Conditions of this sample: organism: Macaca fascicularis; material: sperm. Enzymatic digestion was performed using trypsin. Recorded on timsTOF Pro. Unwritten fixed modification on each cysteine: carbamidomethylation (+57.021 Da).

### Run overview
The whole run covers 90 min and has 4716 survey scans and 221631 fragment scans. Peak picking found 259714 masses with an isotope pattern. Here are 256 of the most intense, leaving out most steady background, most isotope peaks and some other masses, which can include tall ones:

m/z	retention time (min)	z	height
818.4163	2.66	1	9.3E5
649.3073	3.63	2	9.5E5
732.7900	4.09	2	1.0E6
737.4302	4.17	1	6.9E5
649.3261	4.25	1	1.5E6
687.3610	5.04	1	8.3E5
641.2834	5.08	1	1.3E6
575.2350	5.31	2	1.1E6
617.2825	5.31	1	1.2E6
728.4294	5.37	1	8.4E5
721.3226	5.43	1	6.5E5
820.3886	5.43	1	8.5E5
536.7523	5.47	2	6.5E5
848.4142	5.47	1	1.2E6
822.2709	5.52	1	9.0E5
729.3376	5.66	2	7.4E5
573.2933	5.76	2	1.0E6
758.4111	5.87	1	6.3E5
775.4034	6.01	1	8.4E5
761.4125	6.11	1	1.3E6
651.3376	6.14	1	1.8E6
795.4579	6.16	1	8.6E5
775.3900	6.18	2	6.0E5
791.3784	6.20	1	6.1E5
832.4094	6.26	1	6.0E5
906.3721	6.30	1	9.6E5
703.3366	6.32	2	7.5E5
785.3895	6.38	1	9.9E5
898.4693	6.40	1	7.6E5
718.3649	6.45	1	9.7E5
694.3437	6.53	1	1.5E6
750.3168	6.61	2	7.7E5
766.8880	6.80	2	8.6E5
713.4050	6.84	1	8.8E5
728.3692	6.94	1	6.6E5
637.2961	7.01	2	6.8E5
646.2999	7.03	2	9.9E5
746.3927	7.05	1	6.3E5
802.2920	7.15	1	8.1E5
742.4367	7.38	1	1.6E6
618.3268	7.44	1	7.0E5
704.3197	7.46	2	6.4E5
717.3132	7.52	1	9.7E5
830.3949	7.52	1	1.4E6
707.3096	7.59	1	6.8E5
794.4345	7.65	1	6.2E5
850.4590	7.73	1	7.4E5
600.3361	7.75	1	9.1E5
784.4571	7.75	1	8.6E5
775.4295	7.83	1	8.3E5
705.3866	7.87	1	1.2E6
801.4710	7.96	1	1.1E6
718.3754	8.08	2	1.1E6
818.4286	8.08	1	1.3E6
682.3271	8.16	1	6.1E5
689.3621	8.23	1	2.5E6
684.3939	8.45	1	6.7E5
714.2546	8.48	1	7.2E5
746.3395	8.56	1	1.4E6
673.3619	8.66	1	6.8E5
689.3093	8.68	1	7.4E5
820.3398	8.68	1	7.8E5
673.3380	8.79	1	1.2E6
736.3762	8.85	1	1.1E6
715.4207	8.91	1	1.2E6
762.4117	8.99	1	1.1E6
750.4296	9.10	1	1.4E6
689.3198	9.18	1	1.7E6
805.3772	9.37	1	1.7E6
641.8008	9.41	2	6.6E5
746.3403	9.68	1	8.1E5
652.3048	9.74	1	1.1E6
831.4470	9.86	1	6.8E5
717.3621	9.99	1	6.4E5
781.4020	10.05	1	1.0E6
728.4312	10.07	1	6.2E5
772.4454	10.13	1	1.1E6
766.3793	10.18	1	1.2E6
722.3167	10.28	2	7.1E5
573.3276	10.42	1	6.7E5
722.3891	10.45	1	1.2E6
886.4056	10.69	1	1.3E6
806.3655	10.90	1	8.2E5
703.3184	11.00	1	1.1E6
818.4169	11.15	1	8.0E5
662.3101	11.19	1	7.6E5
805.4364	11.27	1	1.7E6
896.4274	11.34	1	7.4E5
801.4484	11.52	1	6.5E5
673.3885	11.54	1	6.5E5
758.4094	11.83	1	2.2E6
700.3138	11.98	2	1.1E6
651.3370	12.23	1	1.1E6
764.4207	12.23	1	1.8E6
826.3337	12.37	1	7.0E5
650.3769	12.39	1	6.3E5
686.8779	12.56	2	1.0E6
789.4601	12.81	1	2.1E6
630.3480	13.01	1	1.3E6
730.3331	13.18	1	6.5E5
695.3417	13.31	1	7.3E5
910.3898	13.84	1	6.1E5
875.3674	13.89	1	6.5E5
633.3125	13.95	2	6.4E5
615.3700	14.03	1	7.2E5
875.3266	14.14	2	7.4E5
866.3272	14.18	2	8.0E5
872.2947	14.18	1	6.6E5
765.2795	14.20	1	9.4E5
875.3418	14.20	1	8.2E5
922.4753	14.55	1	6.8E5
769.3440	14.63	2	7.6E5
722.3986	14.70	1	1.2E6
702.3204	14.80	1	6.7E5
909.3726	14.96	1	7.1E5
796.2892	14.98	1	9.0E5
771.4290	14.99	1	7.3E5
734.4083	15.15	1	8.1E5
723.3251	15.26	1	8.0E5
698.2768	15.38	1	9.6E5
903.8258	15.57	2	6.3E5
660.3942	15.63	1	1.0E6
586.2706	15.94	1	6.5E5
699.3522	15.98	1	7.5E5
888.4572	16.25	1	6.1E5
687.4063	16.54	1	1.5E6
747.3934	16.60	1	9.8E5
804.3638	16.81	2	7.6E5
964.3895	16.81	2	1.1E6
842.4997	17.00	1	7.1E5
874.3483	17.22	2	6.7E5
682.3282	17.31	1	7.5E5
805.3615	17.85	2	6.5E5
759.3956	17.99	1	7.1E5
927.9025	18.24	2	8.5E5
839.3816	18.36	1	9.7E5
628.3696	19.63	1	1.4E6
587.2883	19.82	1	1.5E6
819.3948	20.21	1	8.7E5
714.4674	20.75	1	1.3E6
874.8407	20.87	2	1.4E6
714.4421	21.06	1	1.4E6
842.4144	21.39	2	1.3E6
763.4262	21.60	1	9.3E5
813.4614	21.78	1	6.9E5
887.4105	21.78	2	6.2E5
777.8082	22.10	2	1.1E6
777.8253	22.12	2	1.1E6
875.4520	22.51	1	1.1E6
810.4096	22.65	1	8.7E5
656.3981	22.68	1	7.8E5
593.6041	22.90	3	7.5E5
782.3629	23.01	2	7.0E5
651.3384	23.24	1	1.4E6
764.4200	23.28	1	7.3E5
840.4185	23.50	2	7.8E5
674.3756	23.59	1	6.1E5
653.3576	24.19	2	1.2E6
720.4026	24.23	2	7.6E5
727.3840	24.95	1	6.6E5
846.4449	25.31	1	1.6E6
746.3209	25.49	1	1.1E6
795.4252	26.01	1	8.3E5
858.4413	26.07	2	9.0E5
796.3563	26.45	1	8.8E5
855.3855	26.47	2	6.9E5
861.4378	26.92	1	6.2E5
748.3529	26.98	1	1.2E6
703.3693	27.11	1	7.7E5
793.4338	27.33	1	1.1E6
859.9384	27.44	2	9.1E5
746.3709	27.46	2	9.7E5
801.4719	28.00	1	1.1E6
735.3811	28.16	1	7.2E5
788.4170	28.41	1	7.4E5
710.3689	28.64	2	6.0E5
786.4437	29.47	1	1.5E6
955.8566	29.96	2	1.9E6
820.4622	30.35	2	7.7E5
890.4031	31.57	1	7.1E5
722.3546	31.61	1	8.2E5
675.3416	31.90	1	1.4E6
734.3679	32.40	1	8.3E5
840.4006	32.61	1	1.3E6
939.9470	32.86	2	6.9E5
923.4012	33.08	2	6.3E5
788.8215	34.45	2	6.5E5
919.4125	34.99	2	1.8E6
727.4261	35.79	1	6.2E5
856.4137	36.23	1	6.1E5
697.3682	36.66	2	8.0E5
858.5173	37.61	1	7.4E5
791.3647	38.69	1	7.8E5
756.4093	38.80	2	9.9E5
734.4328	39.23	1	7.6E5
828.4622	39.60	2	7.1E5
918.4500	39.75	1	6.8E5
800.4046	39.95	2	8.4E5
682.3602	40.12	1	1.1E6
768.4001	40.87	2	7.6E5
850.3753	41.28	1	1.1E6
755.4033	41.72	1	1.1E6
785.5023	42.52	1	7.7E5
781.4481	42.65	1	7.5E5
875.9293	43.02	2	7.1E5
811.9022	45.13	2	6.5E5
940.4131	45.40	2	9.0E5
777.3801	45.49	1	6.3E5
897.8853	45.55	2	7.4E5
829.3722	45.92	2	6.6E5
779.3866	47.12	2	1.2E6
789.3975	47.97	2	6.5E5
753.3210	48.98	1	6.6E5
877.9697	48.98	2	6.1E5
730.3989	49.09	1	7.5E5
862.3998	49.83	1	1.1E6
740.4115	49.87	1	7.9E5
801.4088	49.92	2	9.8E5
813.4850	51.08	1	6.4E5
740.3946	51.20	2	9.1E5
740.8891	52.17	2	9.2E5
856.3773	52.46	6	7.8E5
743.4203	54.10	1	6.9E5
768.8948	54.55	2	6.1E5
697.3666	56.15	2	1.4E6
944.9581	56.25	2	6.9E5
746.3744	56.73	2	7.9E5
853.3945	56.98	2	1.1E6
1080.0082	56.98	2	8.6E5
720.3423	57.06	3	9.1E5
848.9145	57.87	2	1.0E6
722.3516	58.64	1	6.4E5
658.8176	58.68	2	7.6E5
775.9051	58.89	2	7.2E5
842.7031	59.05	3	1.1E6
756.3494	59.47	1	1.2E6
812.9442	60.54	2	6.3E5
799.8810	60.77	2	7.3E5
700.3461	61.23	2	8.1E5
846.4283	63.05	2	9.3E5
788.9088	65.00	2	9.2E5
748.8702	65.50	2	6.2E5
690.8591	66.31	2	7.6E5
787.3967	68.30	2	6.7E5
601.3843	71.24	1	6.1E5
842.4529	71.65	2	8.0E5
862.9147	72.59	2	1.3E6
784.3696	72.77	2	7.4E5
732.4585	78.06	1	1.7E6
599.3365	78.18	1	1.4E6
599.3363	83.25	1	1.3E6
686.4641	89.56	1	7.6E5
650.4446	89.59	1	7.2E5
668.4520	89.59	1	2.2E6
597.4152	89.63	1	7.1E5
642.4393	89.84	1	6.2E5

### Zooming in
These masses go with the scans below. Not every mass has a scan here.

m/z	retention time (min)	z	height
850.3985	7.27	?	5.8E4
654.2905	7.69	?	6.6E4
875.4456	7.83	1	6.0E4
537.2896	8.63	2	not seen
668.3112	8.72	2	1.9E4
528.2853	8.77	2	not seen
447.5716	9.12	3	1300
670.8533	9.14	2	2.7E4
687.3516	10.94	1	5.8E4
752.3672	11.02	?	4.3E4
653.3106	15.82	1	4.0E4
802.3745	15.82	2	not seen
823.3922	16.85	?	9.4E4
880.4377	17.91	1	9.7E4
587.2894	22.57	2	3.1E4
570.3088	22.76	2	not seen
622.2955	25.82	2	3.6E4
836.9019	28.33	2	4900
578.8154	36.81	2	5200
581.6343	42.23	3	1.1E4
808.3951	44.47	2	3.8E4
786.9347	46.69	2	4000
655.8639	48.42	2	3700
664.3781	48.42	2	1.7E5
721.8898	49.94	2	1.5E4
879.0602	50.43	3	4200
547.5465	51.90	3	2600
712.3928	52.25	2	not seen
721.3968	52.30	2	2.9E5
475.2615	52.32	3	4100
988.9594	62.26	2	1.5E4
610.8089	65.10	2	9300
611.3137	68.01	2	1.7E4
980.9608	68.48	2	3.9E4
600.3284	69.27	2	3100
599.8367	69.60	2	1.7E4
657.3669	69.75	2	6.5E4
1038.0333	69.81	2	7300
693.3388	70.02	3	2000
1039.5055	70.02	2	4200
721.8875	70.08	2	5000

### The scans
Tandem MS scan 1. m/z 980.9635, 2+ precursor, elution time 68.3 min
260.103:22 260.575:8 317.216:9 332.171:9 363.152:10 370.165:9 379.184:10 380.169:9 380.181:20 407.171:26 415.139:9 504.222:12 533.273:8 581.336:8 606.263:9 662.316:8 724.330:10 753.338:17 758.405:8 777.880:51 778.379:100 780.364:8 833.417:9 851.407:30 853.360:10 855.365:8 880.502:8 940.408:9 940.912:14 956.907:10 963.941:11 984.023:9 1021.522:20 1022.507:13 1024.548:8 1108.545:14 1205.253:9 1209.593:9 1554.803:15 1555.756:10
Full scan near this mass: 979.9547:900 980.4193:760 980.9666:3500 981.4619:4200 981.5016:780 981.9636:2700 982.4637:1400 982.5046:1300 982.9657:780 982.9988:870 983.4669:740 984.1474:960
Best hit: GAMFPTFTSPDDLYTGIK (prob. 90%)
Assignments: 260.103 [b3]; 317.216 [y3]; 407.171 [b4]; 415.139 [int(SPDD)]; 504.222 [b5]; 581.336 [y5]; 777.880 [y14(2+)]; 851.407 [y15(2+)]; 940.408 [b9]; 1021.522 [y9]; 1108.545 [y10]; 1209.593 [y11]

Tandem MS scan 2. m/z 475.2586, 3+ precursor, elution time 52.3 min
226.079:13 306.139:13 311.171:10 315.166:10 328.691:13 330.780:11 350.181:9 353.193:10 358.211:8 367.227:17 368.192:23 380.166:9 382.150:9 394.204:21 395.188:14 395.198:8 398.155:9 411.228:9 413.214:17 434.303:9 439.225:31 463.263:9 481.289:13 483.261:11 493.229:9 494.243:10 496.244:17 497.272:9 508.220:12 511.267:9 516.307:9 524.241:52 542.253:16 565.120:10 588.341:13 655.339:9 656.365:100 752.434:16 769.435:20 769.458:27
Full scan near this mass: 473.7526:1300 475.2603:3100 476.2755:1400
Best hit: QNLGELIGT[Dehydrated]LNAAK (prob. 30%) / something else (prob. 70%)
Assignments: 226.079 [b2-NH3]; 311.171 [int(T[Dehydrated]LN)]; 328.691 [y7(2+)]; 368.192 [int(GT[Dehydrated]LN)]; 395.198 [b4-H2O]; 413.214 [b4]; 516.307 [y5]; 524.241 [b5-H2O]; 542.253 [b5]; 655.339 [b6]; 656.365 [y7]; 752.434 [y8-NH3]; 769.458 [y8]

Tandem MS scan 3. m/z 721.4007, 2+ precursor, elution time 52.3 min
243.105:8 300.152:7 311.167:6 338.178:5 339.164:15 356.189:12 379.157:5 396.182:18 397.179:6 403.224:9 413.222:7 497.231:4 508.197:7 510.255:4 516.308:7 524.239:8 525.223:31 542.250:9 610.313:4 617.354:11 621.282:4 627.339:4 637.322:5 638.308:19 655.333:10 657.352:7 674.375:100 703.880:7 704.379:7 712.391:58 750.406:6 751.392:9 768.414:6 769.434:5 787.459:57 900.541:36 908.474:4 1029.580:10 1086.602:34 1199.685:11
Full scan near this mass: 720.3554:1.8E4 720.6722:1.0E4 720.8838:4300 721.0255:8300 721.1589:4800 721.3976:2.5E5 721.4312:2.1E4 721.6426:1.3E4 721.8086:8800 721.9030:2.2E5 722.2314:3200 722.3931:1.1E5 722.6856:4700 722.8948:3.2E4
Best hit: QNLGELIGTLNAAK (prob. 99%)
Assignments: 243.105 [b2]; 300.152 [int(LGE)]; 338.178 [b3-H2O]; 339.164 [b3-NH3]; 356.189 [b3]; 396.182 [b4-NH3]; 403.224 [y4]; 516.308 [y5]; 524.239 [b5-H2O]; 525.223 [b5-NH3]; 542.250 [b5]; 617.354 [y6]; 627.339 [a6]; 637.322 [b6-H2O]; 638.308 [b6-NH3]; 655.333 [b6]; 657.352 [y7-NH3]; 674.375 [y7]; 712.391 [parent-H2O(2+)]; 750.406 [b7-H2O]; 751.392 [b7-NH3]; 768.414 [b7]; 787.459 [y8]; 900.541 [y9]; 908.474 [b9-H2O]; 1029.580 [y10]; 1086.602 [y11]; 1199.685 [y12]

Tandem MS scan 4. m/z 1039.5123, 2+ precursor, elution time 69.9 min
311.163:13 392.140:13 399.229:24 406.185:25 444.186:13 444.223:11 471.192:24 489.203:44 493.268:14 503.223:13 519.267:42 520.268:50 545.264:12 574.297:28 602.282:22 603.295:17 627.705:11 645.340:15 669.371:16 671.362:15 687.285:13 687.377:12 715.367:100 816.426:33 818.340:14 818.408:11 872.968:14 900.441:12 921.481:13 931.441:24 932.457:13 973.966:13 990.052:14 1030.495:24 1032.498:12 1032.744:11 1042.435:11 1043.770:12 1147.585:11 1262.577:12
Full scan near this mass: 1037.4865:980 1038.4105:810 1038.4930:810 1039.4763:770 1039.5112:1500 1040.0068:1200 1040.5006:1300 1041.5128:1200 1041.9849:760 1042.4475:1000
Best hit: VACSALITDDLTDAIICAR (prob. 55%) / something else (prob. 45%)
Assignments: 406.185 [y3]; 471.192 [b5-H2O]; 489.203 [b5]; 519.267 [y4]; 574.297 [y10(2+)]; 602.282 [b6]; 687.377 [a7]; 715.367 [b7]; 816.426 [b8]; 818.408 [y7]; 931.441 [b9]; 1030.495 [parent-H2O(2+)]; 1147.585 [y10]; 1262.577 [y11]

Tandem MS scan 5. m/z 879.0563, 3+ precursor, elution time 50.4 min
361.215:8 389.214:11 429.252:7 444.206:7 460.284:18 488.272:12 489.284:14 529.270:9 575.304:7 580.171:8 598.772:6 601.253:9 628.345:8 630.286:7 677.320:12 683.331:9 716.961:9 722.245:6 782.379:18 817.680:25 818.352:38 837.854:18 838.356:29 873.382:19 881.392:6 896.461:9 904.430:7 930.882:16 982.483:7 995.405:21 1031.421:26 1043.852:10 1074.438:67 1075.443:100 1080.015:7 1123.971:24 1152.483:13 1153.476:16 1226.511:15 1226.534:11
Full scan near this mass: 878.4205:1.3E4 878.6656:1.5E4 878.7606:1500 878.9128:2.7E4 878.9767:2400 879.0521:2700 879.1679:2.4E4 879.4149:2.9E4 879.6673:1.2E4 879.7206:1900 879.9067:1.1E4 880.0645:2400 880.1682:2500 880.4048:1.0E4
Best hit: AIFGVSAEDAPEDCYDINLENHR (prob. 90%)
Assignments: 389.214 [b4]; 628.345 [b7-H2O]; 782.379 [y6]; 817.680 [y21(3+)]; 837.854 [y13(2+)]; 838.356 [y13(2+) M+1]; 930.882 [y15(2+)]; 995.405 [y16(2+)]; 1074.438 [y18(2+)]; 1123.971 [y19(2+)]; 1152.483 [y20(2+)]

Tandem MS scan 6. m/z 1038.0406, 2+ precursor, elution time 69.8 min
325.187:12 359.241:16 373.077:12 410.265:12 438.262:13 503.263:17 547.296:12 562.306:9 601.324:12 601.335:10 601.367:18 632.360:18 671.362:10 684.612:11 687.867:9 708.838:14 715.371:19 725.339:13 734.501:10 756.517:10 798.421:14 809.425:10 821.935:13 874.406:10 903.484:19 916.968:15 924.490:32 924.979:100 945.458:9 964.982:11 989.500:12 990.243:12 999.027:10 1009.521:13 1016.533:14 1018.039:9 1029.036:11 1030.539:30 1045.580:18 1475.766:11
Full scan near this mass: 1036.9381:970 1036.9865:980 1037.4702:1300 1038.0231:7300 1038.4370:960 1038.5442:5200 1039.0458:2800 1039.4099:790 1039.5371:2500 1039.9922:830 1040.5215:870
Best hit: VQPIYGGTNEIMK[Carbamyl]ELIAR (prob. 35%) / something else (prob. 65%)
Assignments: 325.187 [b3]; 359.241 [y3]; 601.335 [b5]; 601.367 [y5]; 715.371 [b7]; 798.421 [b8-H2O]; 924.490 [y16(2+)]; 1029.036 [parent-H2O(2+)]

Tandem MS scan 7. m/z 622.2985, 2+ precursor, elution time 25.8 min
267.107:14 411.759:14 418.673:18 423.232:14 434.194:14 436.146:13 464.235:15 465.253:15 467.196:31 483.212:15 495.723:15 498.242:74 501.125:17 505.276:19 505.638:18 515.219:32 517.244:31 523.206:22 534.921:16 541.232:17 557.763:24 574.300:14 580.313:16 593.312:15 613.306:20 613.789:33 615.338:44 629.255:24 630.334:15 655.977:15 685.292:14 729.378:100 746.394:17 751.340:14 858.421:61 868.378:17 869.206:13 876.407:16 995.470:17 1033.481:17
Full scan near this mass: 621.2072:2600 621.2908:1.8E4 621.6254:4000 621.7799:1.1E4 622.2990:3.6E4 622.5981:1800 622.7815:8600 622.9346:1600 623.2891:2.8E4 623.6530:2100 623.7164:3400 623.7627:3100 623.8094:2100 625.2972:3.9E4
Best hit: FTHENPLETR (prob. 85%) / something else (prob. 15%)
Assignments: 267.107 [int(HE)]; 498.242 [y8(2+)]; 515.219 [b4]; 613.789 [parent-NH3(2+)]; 615.338 [y5]; 629.255 [b5]; 729.378 [y6]; 858.421 [y7]; 995.470 [y8]

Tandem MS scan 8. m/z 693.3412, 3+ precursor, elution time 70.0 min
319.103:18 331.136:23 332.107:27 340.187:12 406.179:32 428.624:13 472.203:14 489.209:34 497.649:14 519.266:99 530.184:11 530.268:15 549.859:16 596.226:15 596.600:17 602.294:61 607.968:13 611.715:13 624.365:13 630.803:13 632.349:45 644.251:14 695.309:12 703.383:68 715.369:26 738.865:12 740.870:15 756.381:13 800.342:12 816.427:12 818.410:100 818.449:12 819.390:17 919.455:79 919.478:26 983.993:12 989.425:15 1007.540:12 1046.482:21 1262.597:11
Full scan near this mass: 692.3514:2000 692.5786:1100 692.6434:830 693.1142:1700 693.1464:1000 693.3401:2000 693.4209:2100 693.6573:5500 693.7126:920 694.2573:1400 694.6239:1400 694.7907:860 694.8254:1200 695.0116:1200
Best hit: VACSALITDDLTDAIICAR (prob. 99%)
Assignments: 319.103 [int(ACS)]; 331.136 [b3]; 332.107 [int(TDD)]; 406.179 [y3]; 489.209 [b5]; 519.266 [y4]; 602.294 [b6]; 632.349 [y5]; 703.383 [y6]; 715.369 [b7]; 738.865 [y13(2+)]; 816.427 [b8]; 818.410 [y7]; 919.455 [y8]; 1046.482 [b10]; 1262.597 [y11]

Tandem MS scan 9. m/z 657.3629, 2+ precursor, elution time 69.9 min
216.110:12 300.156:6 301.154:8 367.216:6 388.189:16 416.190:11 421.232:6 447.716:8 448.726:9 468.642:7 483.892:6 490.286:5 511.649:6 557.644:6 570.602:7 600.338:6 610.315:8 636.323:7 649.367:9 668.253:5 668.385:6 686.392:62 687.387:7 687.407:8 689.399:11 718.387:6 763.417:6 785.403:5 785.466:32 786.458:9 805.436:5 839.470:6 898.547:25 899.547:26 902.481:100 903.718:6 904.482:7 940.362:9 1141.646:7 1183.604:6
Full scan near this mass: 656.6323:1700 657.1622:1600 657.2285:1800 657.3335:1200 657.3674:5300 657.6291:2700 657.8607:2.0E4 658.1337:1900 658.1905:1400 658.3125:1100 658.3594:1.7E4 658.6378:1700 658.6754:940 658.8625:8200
Best hit: TAGWIVPIGMLR (prob. 85%) / something else (prob. 15%)
Assignments: 416.190 [b4]; 686.392 [y6]; 785.466 [y7]; 898.547 [y8]; 899.547 [y8 M+1]; 1141.646 [y10]

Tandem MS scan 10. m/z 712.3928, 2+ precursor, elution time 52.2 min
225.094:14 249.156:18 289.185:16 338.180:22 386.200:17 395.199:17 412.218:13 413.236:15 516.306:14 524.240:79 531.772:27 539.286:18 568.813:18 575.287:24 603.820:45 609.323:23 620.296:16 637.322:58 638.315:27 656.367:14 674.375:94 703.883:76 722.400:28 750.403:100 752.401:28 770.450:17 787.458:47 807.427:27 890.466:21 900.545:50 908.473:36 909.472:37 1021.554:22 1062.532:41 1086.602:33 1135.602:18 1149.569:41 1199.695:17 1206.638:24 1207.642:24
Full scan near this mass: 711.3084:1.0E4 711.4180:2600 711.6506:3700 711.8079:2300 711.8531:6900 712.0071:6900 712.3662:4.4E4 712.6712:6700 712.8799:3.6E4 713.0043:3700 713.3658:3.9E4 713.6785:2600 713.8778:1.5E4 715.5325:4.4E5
Best hit: unknown

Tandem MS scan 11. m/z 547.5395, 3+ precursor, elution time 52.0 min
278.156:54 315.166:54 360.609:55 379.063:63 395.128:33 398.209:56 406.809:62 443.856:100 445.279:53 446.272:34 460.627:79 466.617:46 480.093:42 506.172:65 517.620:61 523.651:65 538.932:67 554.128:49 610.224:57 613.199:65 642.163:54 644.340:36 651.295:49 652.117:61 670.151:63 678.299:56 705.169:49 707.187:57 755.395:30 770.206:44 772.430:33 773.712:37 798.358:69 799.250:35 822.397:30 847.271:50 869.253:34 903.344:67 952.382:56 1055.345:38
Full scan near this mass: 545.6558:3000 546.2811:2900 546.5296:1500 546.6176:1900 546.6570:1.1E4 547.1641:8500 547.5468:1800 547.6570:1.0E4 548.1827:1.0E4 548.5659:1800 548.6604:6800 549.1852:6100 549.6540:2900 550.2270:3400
Best hit: no peptide assigned

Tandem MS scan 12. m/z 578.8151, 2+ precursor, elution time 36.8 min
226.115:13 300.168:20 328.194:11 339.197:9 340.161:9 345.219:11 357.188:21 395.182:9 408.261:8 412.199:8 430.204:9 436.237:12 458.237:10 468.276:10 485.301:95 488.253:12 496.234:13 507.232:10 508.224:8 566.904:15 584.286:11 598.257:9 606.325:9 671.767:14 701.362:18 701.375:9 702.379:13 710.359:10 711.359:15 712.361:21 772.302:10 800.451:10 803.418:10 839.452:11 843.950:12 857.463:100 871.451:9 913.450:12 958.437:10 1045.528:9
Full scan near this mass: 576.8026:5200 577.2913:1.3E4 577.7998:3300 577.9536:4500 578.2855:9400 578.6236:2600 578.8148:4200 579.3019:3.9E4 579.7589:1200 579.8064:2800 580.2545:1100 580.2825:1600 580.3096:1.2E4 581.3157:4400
Best hit: IWGVSEPQIK (prob. 90%)
Assignments: 226.115 [int(PQ)]; 300.168 [b2]; 339.197 [int(PQI)]; 357.188 [b3]; 430.204 [int(WGVS)]; 468.276 [y4-NH3]; 485.301 [y4]; 701.375 [y6]; 800.451 [y7]; 839.452 [y8-H2O]; 857.463 [y8]

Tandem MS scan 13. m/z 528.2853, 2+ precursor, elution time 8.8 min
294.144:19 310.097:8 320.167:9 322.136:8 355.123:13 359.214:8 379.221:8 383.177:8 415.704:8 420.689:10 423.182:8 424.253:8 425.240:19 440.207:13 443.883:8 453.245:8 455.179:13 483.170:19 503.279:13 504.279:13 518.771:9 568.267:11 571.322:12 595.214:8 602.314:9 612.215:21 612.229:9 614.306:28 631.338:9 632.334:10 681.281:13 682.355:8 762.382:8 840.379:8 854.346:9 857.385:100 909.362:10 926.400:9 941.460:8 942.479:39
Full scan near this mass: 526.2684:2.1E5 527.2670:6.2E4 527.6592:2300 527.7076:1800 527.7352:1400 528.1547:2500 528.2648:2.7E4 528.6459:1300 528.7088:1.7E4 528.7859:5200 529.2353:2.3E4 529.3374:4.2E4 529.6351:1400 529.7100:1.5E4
Best hit: LLS[Dehydrated]EQQEVK (prob. 20%) / LLSE[Dehydrated]QQEVK (prob. 20%) / something else (prob. 60%)
The doubt is over which residue is modified.
Assignments under the best match: 425.240 [b4]; 503.279 [y4]; 614.306 [y5-NH3]; 631.338 [y5]; 942.479 [y8]

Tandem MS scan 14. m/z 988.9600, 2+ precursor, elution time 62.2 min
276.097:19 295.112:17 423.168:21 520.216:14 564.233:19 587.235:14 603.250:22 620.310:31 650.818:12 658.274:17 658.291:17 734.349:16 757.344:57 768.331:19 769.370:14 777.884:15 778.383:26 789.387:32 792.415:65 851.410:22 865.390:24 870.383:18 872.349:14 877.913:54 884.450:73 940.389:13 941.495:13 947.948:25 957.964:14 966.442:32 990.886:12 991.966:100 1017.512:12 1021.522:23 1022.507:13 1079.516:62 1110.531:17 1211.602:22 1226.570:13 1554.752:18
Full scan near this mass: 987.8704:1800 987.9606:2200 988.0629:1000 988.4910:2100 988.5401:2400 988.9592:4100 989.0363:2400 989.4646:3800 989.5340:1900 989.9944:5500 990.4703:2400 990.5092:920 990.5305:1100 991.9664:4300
Against scan 1, the neutral mass is about 15.99 Da heavier. Recurring here: that scan's y9, y14(2+) and y15(2+). Shifted by that mass: scan 1's b3 to 276.097, b4 to 423.168, b5 to 520.216.
Best hit: GAM[Oxidation]FPTFTSPDDLYTGIK (prob. 90%)
Assignments: 276.097 [b3]; 423.168 [b4]; 520.216 [b5]; 603.250 [b6-H2O]; 768.331 [b7]; 769.370 [y14-NH3(2+)]; 777.884 [y14(2+)]; 778.383 [y14(2+) M+1]; 792.415 [y7-NH3]; 851.410 [y15(2+)]; 1021.522 [y9]; 1554.752 [y14]

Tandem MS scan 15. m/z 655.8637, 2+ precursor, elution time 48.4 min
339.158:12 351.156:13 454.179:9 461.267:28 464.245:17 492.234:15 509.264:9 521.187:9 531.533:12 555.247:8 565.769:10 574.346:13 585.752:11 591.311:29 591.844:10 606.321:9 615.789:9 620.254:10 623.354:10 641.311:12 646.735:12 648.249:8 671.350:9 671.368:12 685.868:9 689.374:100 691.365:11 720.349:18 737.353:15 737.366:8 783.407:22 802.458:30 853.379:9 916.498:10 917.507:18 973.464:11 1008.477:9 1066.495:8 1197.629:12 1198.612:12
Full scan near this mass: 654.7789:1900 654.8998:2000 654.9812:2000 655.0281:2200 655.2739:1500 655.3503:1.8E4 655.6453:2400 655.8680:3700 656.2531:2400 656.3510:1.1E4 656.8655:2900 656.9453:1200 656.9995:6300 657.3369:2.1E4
Best hit: LGQ[Ammonia-loss]LNIDISNIK (prob. 35%) / something else (prob. 65%)
Assignments: 461.267 [y4]; 492.234 [b5-NH3]; 509.264 [b5]; 574.346 [y5]; 671.368 [y6-H2O]; 689.374 [y6]; 720.349 [b7-NH3]; 737.366 [b7]; 802.458 [y7]; 916.498 [y8]; 1197.629 [y11]

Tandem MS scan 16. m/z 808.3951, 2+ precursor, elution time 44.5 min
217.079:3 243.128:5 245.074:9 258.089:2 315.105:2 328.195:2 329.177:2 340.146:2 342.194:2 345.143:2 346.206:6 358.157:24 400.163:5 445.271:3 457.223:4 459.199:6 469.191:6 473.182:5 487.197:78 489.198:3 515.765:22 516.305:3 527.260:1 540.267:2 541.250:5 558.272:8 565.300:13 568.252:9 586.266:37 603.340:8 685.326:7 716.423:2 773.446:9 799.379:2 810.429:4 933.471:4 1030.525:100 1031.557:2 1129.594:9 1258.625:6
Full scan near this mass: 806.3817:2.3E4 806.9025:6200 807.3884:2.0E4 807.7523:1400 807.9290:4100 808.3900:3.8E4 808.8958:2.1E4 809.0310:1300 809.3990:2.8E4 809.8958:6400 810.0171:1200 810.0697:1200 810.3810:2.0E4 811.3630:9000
Best hit: DELEVPCGLSAVQAK (prob. 99%)
Assignments: 217.079 [a2]; 245.074 [b2]; 258.089 [int(PC)]; 328.195 [y3-H2O]; 329.177 [y3-NH3]; 340.146 [b3-H2O]; 346.206 [y3]; 358.157 [b3]; 445.271 [y4]; 469.191 [b4-H2O]; 487.197 [b4]; 515.765 [y10(2+)]; 516.305 [y5]; 558.272 [a5]; 565.300 [y11(2+)]; 568.252 [b5-H2O]; 586.266 [b5]; 603.340 [y6]; 716.423 [y7]; 773.446 [y8]; 933.471 [y9]; 1030.525 [y10]; 1129.594 [y11]; 1258.625 [y12]

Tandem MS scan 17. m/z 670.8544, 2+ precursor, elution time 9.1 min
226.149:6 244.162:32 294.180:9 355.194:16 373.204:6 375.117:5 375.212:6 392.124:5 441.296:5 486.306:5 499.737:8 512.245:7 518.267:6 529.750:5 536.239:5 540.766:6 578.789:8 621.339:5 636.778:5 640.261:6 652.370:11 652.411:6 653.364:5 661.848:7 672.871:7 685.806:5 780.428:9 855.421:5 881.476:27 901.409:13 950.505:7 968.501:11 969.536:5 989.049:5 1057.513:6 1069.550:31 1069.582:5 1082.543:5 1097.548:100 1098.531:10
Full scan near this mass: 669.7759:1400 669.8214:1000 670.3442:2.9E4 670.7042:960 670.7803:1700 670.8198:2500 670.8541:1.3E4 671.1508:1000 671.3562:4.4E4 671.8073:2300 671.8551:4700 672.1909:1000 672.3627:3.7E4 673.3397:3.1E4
Best hit: LGIRPDQTSEPK (prob. 99%)
Assignments: 244.162 [y2]; 355.194 [y3-H2O]; 373.204 [y3]; 540.766 [b10-NH3(2+)]; 652.370 [b6]; 661.848 [parent-H2O(2+)]; 780.428 [b7]; 881.476 [b8]; 901.409 [y8]; 950.505 [b9-H2O]; 968.501 [b9]; 1057.513 [y9]; 1069.550 [a10]; 1097.548 [b10]

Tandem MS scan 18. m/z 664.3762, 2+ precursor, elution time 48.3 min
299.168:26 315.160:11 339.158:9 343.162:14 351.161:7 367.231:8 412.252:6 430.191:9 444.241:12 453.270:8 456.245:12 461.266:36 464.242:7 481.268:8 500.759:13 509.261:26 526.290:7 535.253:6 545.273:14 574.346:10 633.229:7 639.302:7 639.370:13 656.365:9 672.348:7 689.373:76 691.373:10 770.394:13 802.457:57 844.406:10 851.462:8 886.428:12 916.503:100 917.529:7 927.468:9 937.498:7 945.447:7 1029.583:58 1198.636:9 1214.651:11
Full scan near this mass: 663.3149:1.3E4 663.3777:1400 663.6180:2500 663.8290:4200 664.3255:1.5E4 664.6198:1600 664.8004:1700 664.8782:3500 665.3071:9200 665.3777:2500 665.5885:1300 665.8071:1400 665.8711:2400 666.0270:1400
Best hit: LGQLNIDISNIK (prob. 99%)
Assignments: 299.168 [b3]; 315.160 [int(ISN)]; 412.252 [b4]; 430.191 [int(DISN)]; 444.241 [y4-NH3]; 461.266 [y4]; 509.261 [b5-NH3]; 526.290 [b5]; 574.346 [y5]; 639.370 [b6]; 672.348 [y6-NH3]; 689.373 [y6]; 802.457 [y7]; 916.503 [y8]; 937.498 [b9-NH3]; 1029.583 [y9]; 1214.651 [y11]

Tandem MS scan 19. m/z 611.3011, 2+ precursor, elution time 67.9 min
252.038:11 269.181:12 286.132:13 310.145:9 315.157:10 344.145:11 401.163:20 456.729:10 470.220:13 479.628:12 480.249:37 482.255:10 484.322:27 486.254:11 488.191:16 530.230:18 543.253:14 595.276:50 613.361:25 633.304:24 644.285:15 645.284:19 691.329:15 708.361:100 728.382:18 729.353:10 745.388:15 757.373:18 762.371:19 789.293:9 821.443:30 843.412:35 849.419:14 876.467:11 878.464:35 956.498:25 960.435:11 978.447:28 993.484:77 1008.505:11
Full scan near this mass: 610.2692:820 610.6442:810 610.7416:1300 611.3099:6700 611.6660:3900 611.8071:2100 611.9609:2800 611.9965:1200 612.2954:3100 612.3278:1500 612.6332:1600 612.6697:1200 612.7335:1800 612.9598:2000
Best hit: DIN[Deamidated]GLIDAFSR (prob. 99%)
Assignments: 344.145 [b3]; 401.163 [b4]; 480.249 [y4]; 595.276 [y5]; 691.329 [y6-NH3]; 708.361 [y6]; 821.443 [y7]; 878.464 [y8]; 993.484 [y9]

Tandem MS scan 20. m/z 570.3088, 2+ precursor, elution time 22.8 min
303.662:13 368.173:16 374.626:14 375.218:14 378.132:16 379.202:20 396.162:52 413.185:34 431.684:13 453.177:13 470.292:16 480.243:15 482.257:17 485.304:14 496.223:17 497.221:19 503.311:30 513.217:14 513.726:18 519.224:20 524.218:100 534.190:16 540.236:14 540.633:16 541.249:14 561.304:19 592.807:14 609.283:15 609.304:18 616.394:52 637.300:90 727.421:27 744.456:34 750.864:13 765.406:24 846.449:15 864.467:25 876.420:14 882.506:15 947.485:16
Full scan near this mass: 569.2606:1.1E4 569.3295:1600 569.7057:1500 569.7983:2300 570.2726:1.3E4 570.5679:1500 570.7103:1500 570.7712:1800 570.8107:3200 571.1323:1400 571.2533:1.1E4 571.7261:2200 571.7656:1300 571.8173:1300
Best hit: [Gln->pyro-Glu]-QFHQIKVEK (prob. 99%)
Assignments: 368.173 [a3]; 375.218 [y3]; 379.202 [int(HQI)]; 396.162 [b3]; 413.185 [int(FHQ)]; 470.292 [int(IKVE)]; 485.304 [y4-H2O]; 496.223 [a4]; 503.311 [y4]; 524.218 [b4]; 561.304 [parent-H2O(2+)]; 609.304 [a5]; 616.394 [y5]; 637.300 [b5]; 727.421 [y6-NH3]; 744.456 [y6]; 765.406 [b6]; 846.449 [b7-H2O]; 864.467 [b7]

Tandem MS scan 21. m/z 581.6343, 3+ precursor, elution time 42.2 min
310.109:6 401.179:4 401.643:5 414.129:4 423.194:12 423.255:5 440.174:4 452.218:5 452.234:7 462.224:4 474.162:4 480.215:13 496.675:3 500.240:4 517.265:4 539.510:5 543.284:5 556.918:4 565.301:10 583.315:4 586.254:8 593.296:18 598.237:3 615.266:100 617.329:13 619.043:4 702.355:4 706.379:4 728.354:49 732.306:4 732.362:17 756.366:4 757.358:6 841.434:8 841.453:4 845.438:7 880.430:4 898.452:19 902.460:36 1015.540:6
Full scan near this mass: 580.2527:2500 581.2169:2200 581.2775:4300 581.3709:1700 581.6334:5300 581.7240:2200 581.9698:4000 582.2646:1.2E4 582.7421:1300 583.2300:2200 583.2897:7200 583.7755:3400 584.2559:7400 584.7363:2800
Best hit: RDEVDILGLDGHIYK (prob. 99%)
Assignments: 310.109 [int(DGH)]; 401.179 [b3]; 423.194 [int(LDGH)]; 423.255 [y3]; 500.240 [b4]; 543.284 [y4-NH3]; 598.237 [b5-NH3]; 615.266 [b5]; 617.329 [y5]; 728.354 [b6]; 732.362 [y6]; 841.434 [b7]; 845.438 [y7]; 880.430 [b8-H2O]; 898.452 [b8]; 902.460 [y8]; 1015.540 [y9]

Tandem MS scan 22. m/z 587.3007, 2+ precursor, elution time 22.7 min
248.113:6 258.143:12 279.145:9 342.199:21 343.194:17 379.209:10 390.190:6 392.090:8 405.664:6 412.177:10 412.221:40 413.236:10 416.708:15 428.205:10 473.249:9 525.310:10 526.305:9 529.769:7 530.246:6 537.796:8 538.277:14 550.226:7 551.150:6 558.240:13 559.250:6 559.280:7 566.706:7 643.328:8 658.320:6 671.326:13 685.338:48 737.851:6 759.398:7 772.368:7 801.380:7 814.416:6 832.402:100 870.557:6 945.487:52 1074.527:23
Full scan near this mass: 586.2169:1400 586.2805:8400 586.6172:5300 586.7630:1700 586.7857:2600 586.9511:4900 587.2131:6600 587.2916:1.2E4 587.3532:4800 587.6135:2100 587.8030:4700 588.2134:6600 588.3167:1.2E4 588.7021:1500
Best hit: VELFCIHQK (prob. 99%)
Assignments: 258.143 [y2-NH3]; 342.199 [b3]; 412.221 [y3]; 416.708 [y6(2+)]; 473.249 [y7(2+)]; 525.310 [y4]; 550.226 [int(ELFC)]; 558.240 [int(FCIH)]; 685.338 [y5]; 832.402 [y6]; 945.487 [y7]; 1074.527 [y8]

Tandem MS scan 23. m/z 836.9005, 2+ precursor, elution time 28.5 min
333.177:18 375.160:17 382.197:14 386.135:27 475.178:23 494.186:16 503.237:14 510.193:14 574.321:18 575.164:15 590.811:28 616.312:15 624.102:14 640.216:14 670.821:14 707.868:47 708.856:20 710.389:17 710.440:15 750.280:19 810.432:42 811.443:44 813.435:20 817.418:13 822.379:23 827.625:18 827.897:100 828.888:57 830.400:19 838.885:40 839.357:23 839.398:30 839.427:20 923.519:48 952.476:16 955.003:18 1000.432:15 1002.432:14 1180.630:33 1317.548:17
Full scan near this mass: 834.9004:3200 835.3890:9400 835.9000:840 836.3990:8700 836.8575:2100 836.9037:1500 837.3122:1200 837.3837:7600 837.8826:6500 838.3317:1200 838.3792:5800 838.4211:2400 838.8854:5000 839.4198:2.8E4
Best hit: EEYAEQLHVQLADK (prob. 99%)
Assignments: 333.177 [y3]; 475.178 [b4-H2O]; 574.321 [y5]; 590.811 [y10(2+)]; 670.821 [b11(2+)]; 707.868 [y12(2+)]; 750.280 [b6]; 810.432 [y7]; 827.897 [parent-H2O(2+)]; 923.519 [y8]; 1000.432 [b8]; 1180.630 [y10]

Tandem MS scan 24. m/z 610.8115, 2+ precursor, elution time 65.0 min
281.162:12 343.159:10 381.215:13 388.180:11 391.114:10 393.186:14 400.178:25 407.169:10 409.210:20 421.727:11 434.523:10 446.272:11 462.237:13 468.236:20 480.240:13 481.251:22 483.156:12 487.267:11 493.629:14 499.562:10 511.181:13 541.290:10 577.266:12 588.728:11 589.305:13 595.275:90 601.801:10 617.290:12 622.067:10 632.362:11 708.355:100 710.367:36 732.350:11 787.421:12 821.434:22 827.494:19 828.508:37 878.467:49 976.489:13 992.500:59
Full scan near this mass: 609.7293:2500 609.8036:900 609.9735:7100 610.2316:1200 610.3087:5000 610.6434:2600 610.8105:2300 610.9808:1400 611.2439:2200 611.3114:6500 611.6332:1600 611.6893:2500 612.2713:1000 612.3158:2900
Relative to scan 19, the neutral mass is about 0.98 Da lighter. The peaks in common include scan 19's y5, y6, y7 and y8. Moved by the same mass: that scan's b3 to 343.159, b4 to 400.178, y9 to 992.500.
Best hit: DINGLIDAFSR (prob. 99%)
Assignments: 343.159 [b3]; 400.178 [b4]; 409.210 [y3]; 462.237 [y4-H2O]; 577.266 [y5-H2O]; 595.275 [y5]; 601.801 [parent-H2O(2+)]; 708.355 [y6]; 821.434 [y7]; 878.467 [y8]; 992.500 [y9]

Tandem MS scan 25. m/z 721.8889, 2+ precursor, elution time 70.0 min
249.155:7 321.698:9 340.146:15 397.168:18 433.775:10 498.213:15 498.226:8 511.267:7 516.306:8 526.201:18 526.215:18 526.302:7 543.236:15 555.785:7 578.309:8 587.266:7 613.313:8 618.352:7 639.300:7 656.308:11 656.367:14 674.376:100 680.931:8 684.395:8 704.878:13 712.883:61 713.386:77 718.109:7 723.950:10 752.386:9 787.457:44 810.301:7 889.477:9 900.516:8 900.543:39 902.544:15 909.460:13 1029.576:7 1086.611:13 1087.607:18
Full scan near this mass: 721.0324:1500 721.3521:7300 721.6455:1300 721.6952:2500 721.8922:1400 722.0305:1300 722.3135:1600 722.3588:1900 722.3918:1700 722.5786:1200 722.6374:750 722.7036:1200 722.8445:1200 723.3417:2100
Compared with scan 3, the neutral mass is about 0.98 Da heavier. The peaks in common include scan 3's y5, y7, y8, y9, y10 and y11. Moved by the same mass: scan 3's b5 to 543.236, b6 to 656.308.
Best hit: QN[Deamidated]LGELIGTLNAAK (prob. 90%)
Assignments: 340.146 [b3-NH3]; 397.168 [b4-NH3]; 516.306 [y5]; 526.215 [b5-NH3]; 543.236 [b5]; 639.300 [b6-NH3]; 656.308 [b6]; 656.367 [y7-H2O]; 674.376 [y7]; 712.883 [parent-H2O(2+)]; 713.386 [parent-NH3(2+)]; 752.386 [b7-NH3]; 787.457 [y8]; 900.543 [y9]; 909.460 [b9-H2O]; 1029.576 [y10]; 1086.611 [y11]

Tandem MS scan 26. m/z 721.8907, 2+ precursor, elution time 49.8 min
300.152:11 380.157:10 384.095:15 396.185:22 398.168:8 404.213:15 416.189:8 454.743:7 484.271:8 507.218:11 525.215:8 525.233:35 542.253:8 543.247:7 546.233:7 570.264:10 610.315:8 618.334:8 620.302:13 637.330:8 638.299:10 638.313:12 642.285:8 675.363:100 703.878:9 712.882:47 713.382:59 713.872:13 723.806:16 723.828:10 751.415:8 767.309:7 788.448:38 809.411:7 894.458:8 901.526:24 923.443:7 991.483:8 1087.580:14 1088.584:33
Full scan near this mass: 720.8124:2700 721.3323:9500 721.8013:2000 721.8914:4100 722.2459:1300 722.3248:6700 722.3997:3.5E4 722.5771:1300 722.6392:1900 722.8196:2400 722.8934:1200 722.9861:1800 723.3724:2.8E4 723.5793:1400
Relative to scan 3, the neutral mass is about 0.98 Da heavier. Recurring here: scan 3's b5. Moved by the same mass: that scan's y4 to 404.213, y6 to 618.334, y7 to 675.363, y8 to 788.448, y9 to 901.526.
Best hit: QNLGELIGTLN[Deamidated]AAK (prob. 85%) / something else (prob. 15%)
Assignments: 300.152 [int(LGE)]; 396.185 [b4-NH3]; 404.213 [y4]; 525.233 [b5-NH3]; 542.253 [b5]; 618.334 [y6]; 637.330 [b6-H2O]; 638.313 [b6-NH3]; 675.363 [y7]; 712.882 [parent-H2O(2+)]; 713.382 [parent-NH3(2+)]; 788.448 [y8]; 901.526 [y9]; 1087.580 [y11]

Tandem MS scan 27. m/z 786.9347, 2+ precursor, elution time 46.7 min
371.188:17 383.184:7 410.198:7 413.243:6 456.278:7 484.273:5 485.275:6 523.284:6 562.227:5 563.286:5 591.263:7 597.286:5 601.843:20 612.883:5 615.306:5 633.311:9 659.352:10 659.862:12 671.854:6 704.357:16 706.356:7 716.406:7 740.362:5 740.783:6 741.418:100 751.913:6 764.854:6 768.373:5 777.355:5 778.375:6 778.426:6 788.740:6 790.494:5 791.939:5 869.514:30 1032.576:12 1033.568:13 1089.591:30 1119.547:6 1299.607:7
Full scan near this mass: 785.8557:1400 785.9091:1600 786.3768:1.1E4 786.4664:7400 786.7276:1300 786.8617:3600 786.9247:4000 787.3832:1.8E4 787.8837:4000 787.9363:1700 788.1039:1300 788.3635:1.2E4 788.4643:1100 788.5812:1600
Best hit: AALDLGYKPGVEAIR (prob. 90%)
Assignments: 371.188 [b4]; 456.278 [a5]; 484.273 [b5]; 523.284 [b6-H2O]; 601.843 [y11(2+)]; 659.352 [y12(2+)]; 704.357 [b7]; 741.418 [y7]; 778.426 [parent-NH3(2+)]; 869.514 [y8]; 1032.576 [y9]; 1089.591 [y10]

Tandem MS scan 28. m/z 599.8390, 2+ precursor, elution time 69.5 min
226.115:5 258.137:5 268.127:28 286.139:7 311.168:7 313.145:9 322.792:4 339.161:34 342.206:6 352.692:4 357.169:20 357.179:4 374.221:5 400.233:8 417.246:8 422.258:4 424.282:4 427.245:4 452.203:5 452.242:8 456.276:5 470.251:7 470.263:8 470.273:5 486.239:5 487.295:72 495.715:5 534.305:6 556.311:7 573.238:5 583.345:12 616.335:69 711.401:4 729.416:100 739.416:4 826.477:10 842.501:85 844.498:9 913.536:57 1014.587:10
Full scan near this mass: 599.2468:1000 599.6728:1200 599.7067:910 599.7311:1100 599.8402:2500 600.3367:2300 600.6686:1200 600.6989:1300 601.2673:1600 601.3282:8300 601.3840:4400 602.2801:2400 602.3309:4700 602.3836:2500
Best hit: [Acetyl]-AATALLEAGLAR (prob. 99%)
Assignments: 268.127 [b3-H2O]; 286.139 [b3]; 339.161 [b4-H2O]; 342.206 [y3-NH3]; 357.179 [b4]; 452.242 [b5-H2O]; 470.263 [b5]; 470.273 [y5-NH3]; 487.295 [y5]; 534.305 [y11-H2O(2+)]; 583.345 [b6]; 616.335 [y6]; 711.401 [y7-H2O]; 729.416 [y7]; 842.501 [y8]; 913.536 [y9]; 1014.587 [y10]

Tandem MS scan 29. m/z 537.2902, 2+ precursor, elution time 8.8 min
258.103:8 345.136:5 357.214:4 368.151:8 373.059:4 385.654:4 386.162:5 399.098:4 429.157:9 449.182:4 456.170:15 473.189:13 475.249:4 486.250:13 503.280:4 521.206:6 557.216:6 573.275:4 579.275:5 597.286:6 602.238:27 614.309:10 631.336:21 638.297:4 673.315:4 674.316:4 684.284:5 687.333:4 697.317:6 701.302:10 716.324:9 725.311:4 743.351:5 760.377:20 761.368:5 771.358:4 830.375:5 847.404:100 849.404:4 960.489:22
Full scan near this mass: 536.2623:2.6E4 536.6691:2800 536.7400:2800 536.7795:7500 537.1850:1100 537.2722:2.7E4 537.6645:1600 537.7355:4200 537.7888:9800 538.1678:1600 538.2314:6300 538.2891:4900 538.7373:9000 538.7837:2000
Best hit: LLSEQQEVK (prob. 99%)
Assignments: 345.136 [int(SEQ)]; 357.214 [y3-H2O]; 368.151 [int(EQQ-H2O)]; 386.162 [int(EQQ)]; 486.250 [y4-NH3]; 503.280 [y4]; 614.309 [y5-NH3]; 631.336 [y5]; 743.351 [y6-NH3]; 760.377 [y6]; 830.375 [y7-NH3]; 847.404 [y7]; 960.489 [y8]

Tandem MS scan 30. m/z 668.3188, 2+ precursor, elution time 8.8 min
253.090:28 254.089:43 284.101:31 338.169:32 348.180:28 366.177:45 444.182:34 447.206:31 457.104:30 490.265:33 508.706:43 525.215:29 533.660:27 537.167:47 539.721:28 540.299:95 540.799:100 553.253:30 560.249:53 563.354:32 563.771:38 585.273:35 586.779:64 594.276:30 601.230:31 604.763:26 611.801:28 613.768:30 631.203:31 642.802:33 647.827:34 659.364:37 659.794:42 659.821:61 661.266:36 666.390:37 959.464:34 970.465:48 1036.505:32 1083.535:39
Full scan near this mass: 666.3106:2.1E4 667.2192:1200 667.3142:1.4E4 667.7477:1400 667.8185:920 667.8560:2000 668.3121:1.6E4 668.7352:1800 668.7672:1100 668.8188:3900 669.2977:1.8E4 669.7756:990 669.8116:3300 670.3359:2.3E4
Best hit: DHLGHINECLK (prob. 90%)
Assignments: 253.090 [b2]; 366.177 [b3]; 560.249 [b5]; 659.821 [parent-NH3(2+)]; 970.465 [y8]

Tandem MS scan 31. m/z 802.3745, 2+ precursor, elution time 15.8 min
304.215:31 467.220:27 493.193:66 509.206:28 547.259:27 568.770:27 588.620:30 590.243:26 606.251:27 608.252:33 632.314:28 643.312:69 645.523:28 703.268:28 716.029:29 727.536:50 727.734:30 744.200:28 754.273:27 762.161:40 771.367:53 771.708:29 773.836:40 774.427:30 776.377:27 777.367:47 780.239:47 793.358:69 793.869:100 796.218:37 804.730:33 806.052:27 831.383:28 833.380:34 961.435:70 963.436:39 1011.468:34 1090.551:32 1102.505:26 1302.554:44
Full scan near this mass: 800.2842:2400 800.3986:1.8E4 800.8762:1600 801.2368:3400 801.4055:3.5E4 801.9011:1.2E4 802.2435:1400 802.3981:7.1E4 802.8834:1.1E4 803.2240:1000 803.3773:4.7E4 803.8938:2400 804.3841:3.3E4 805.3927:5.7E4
Best hit: PGADQHGLGQPGADQR (prob. 35%) / something else (prob. 65%)
Assignments: 606.251 [b6]; 632.314 [y12(2+)]; 643.312 [y6]; 771.367 [y7]; 776.377 [b8]; 793.358 [parent-H2O(2+)]; 793.869 [parent-NH3(2+)]; 833.380 [b9]; 961.435 [b10]

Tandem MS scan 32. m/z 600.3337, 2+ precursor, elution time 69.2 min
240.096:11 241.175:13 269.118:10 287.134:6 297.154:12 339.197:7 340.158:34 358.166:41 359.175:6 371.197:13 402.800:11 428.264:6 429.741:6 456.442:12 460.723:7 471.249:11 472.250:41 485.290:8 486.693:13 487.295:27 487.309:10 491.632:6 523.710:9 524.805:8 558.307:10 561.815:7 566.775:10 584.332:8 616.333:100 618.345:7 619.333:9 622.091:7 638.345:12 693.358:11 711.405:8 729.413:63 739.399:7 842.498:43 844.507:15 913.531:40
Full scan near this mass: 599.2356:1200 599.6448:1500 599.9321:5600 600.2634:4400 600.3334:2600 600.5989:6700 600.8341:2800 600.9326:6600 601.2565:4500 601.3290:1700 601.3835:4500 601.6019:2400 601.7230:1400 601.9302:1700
Best hit: [Carbamyl]-AATALLEAGLAR (prob. 35%) / something else (prob. 65%)
Assignments: 269.118 [b3-H2O]; 287.134 [b3]; 340.158 [b4-H2O]; 358.166 [b4]; 471.249 [b5]; 487.295 [y5]; 584.332 [b6]; 616.333 [y6]; 711.405 [y7-H2O]; 729.413 [y7]; 842.498 [y8]; 913.531 [y9]

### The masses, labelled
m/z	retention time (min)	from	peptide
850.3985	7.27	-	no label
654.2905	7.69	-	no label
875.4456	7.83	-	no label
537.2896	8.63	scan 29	LLSEQQEVK
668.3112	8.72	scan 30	DHLGHINECLK
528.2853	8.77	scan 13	LLS[Dehydrated]EQQEVK (only a guess)
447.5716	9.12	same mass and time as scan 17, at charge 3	LGIRPDQTSEPK
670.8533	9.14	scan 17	LGIRPDQTSEPK
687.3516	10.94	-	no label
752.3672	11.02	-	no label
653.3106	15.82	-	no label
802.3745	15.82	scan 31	PGADQHGLGQPGADQR (only a guess)
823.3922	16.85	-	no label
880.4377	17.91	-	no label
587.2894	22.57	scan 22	VELFCIHQK
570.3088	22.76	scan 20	[Gln->pyro-Glu]-QFHQIKVEK
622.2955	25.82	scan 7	FTHENPLETR
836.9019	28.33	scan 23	EEYAEQLHVQLADK
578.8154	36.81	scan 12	IWGVSEPQIK
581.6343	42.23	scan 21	RDEVDILGLDGHIYK
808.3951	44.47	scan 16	DELEVPCGLSAVQAK
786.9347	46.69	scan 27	AALDLGYKPGVEAIR
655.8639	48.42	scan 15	LGQ[Ammonia-loss]LNIDISNIK (only a guess)
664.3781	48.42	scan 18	LGQLNIDISNIK
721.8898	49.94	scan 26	QNLGELIGTLN[Deamidated]AAK
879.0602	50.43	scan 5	AIFGVSAEDAPEDCYDINLENHR
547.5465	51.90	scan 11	no label
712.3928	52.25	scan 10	no label
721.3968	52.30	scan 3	QNLGELIGTLNAAK
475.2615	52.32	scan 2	QNLGELIGT[Dehydrated]LNAAK (only a guess)
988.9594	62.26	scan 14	GAM[Oxidation]FPTFTSPDDLYTGIK
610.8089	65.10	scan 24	DINGLIDAFSR
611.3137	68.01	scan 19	DIN[Deamidated]GLIDAFSR
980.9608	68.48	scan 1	GAMFPTFTSPDDLYTGIK
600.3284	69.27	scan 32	[Carbamyl]-AATALLEAGLAR (only a guess)
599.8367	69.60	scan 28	[Acetyl]-AATALLEAGLAR
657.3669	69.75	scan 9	TAGWIVPIGMLR
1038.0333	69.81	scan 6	VQPIYGGTNEIMK[Carbamyl]ELIAR (only a guess)
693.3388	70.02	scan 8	VACSALITDDLTDAIICAR
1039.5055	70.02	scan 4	VACSALITDDLTDAIICAR (uncertain)
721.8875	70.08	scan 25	QN[Deamidated]LGELIGTLNAAK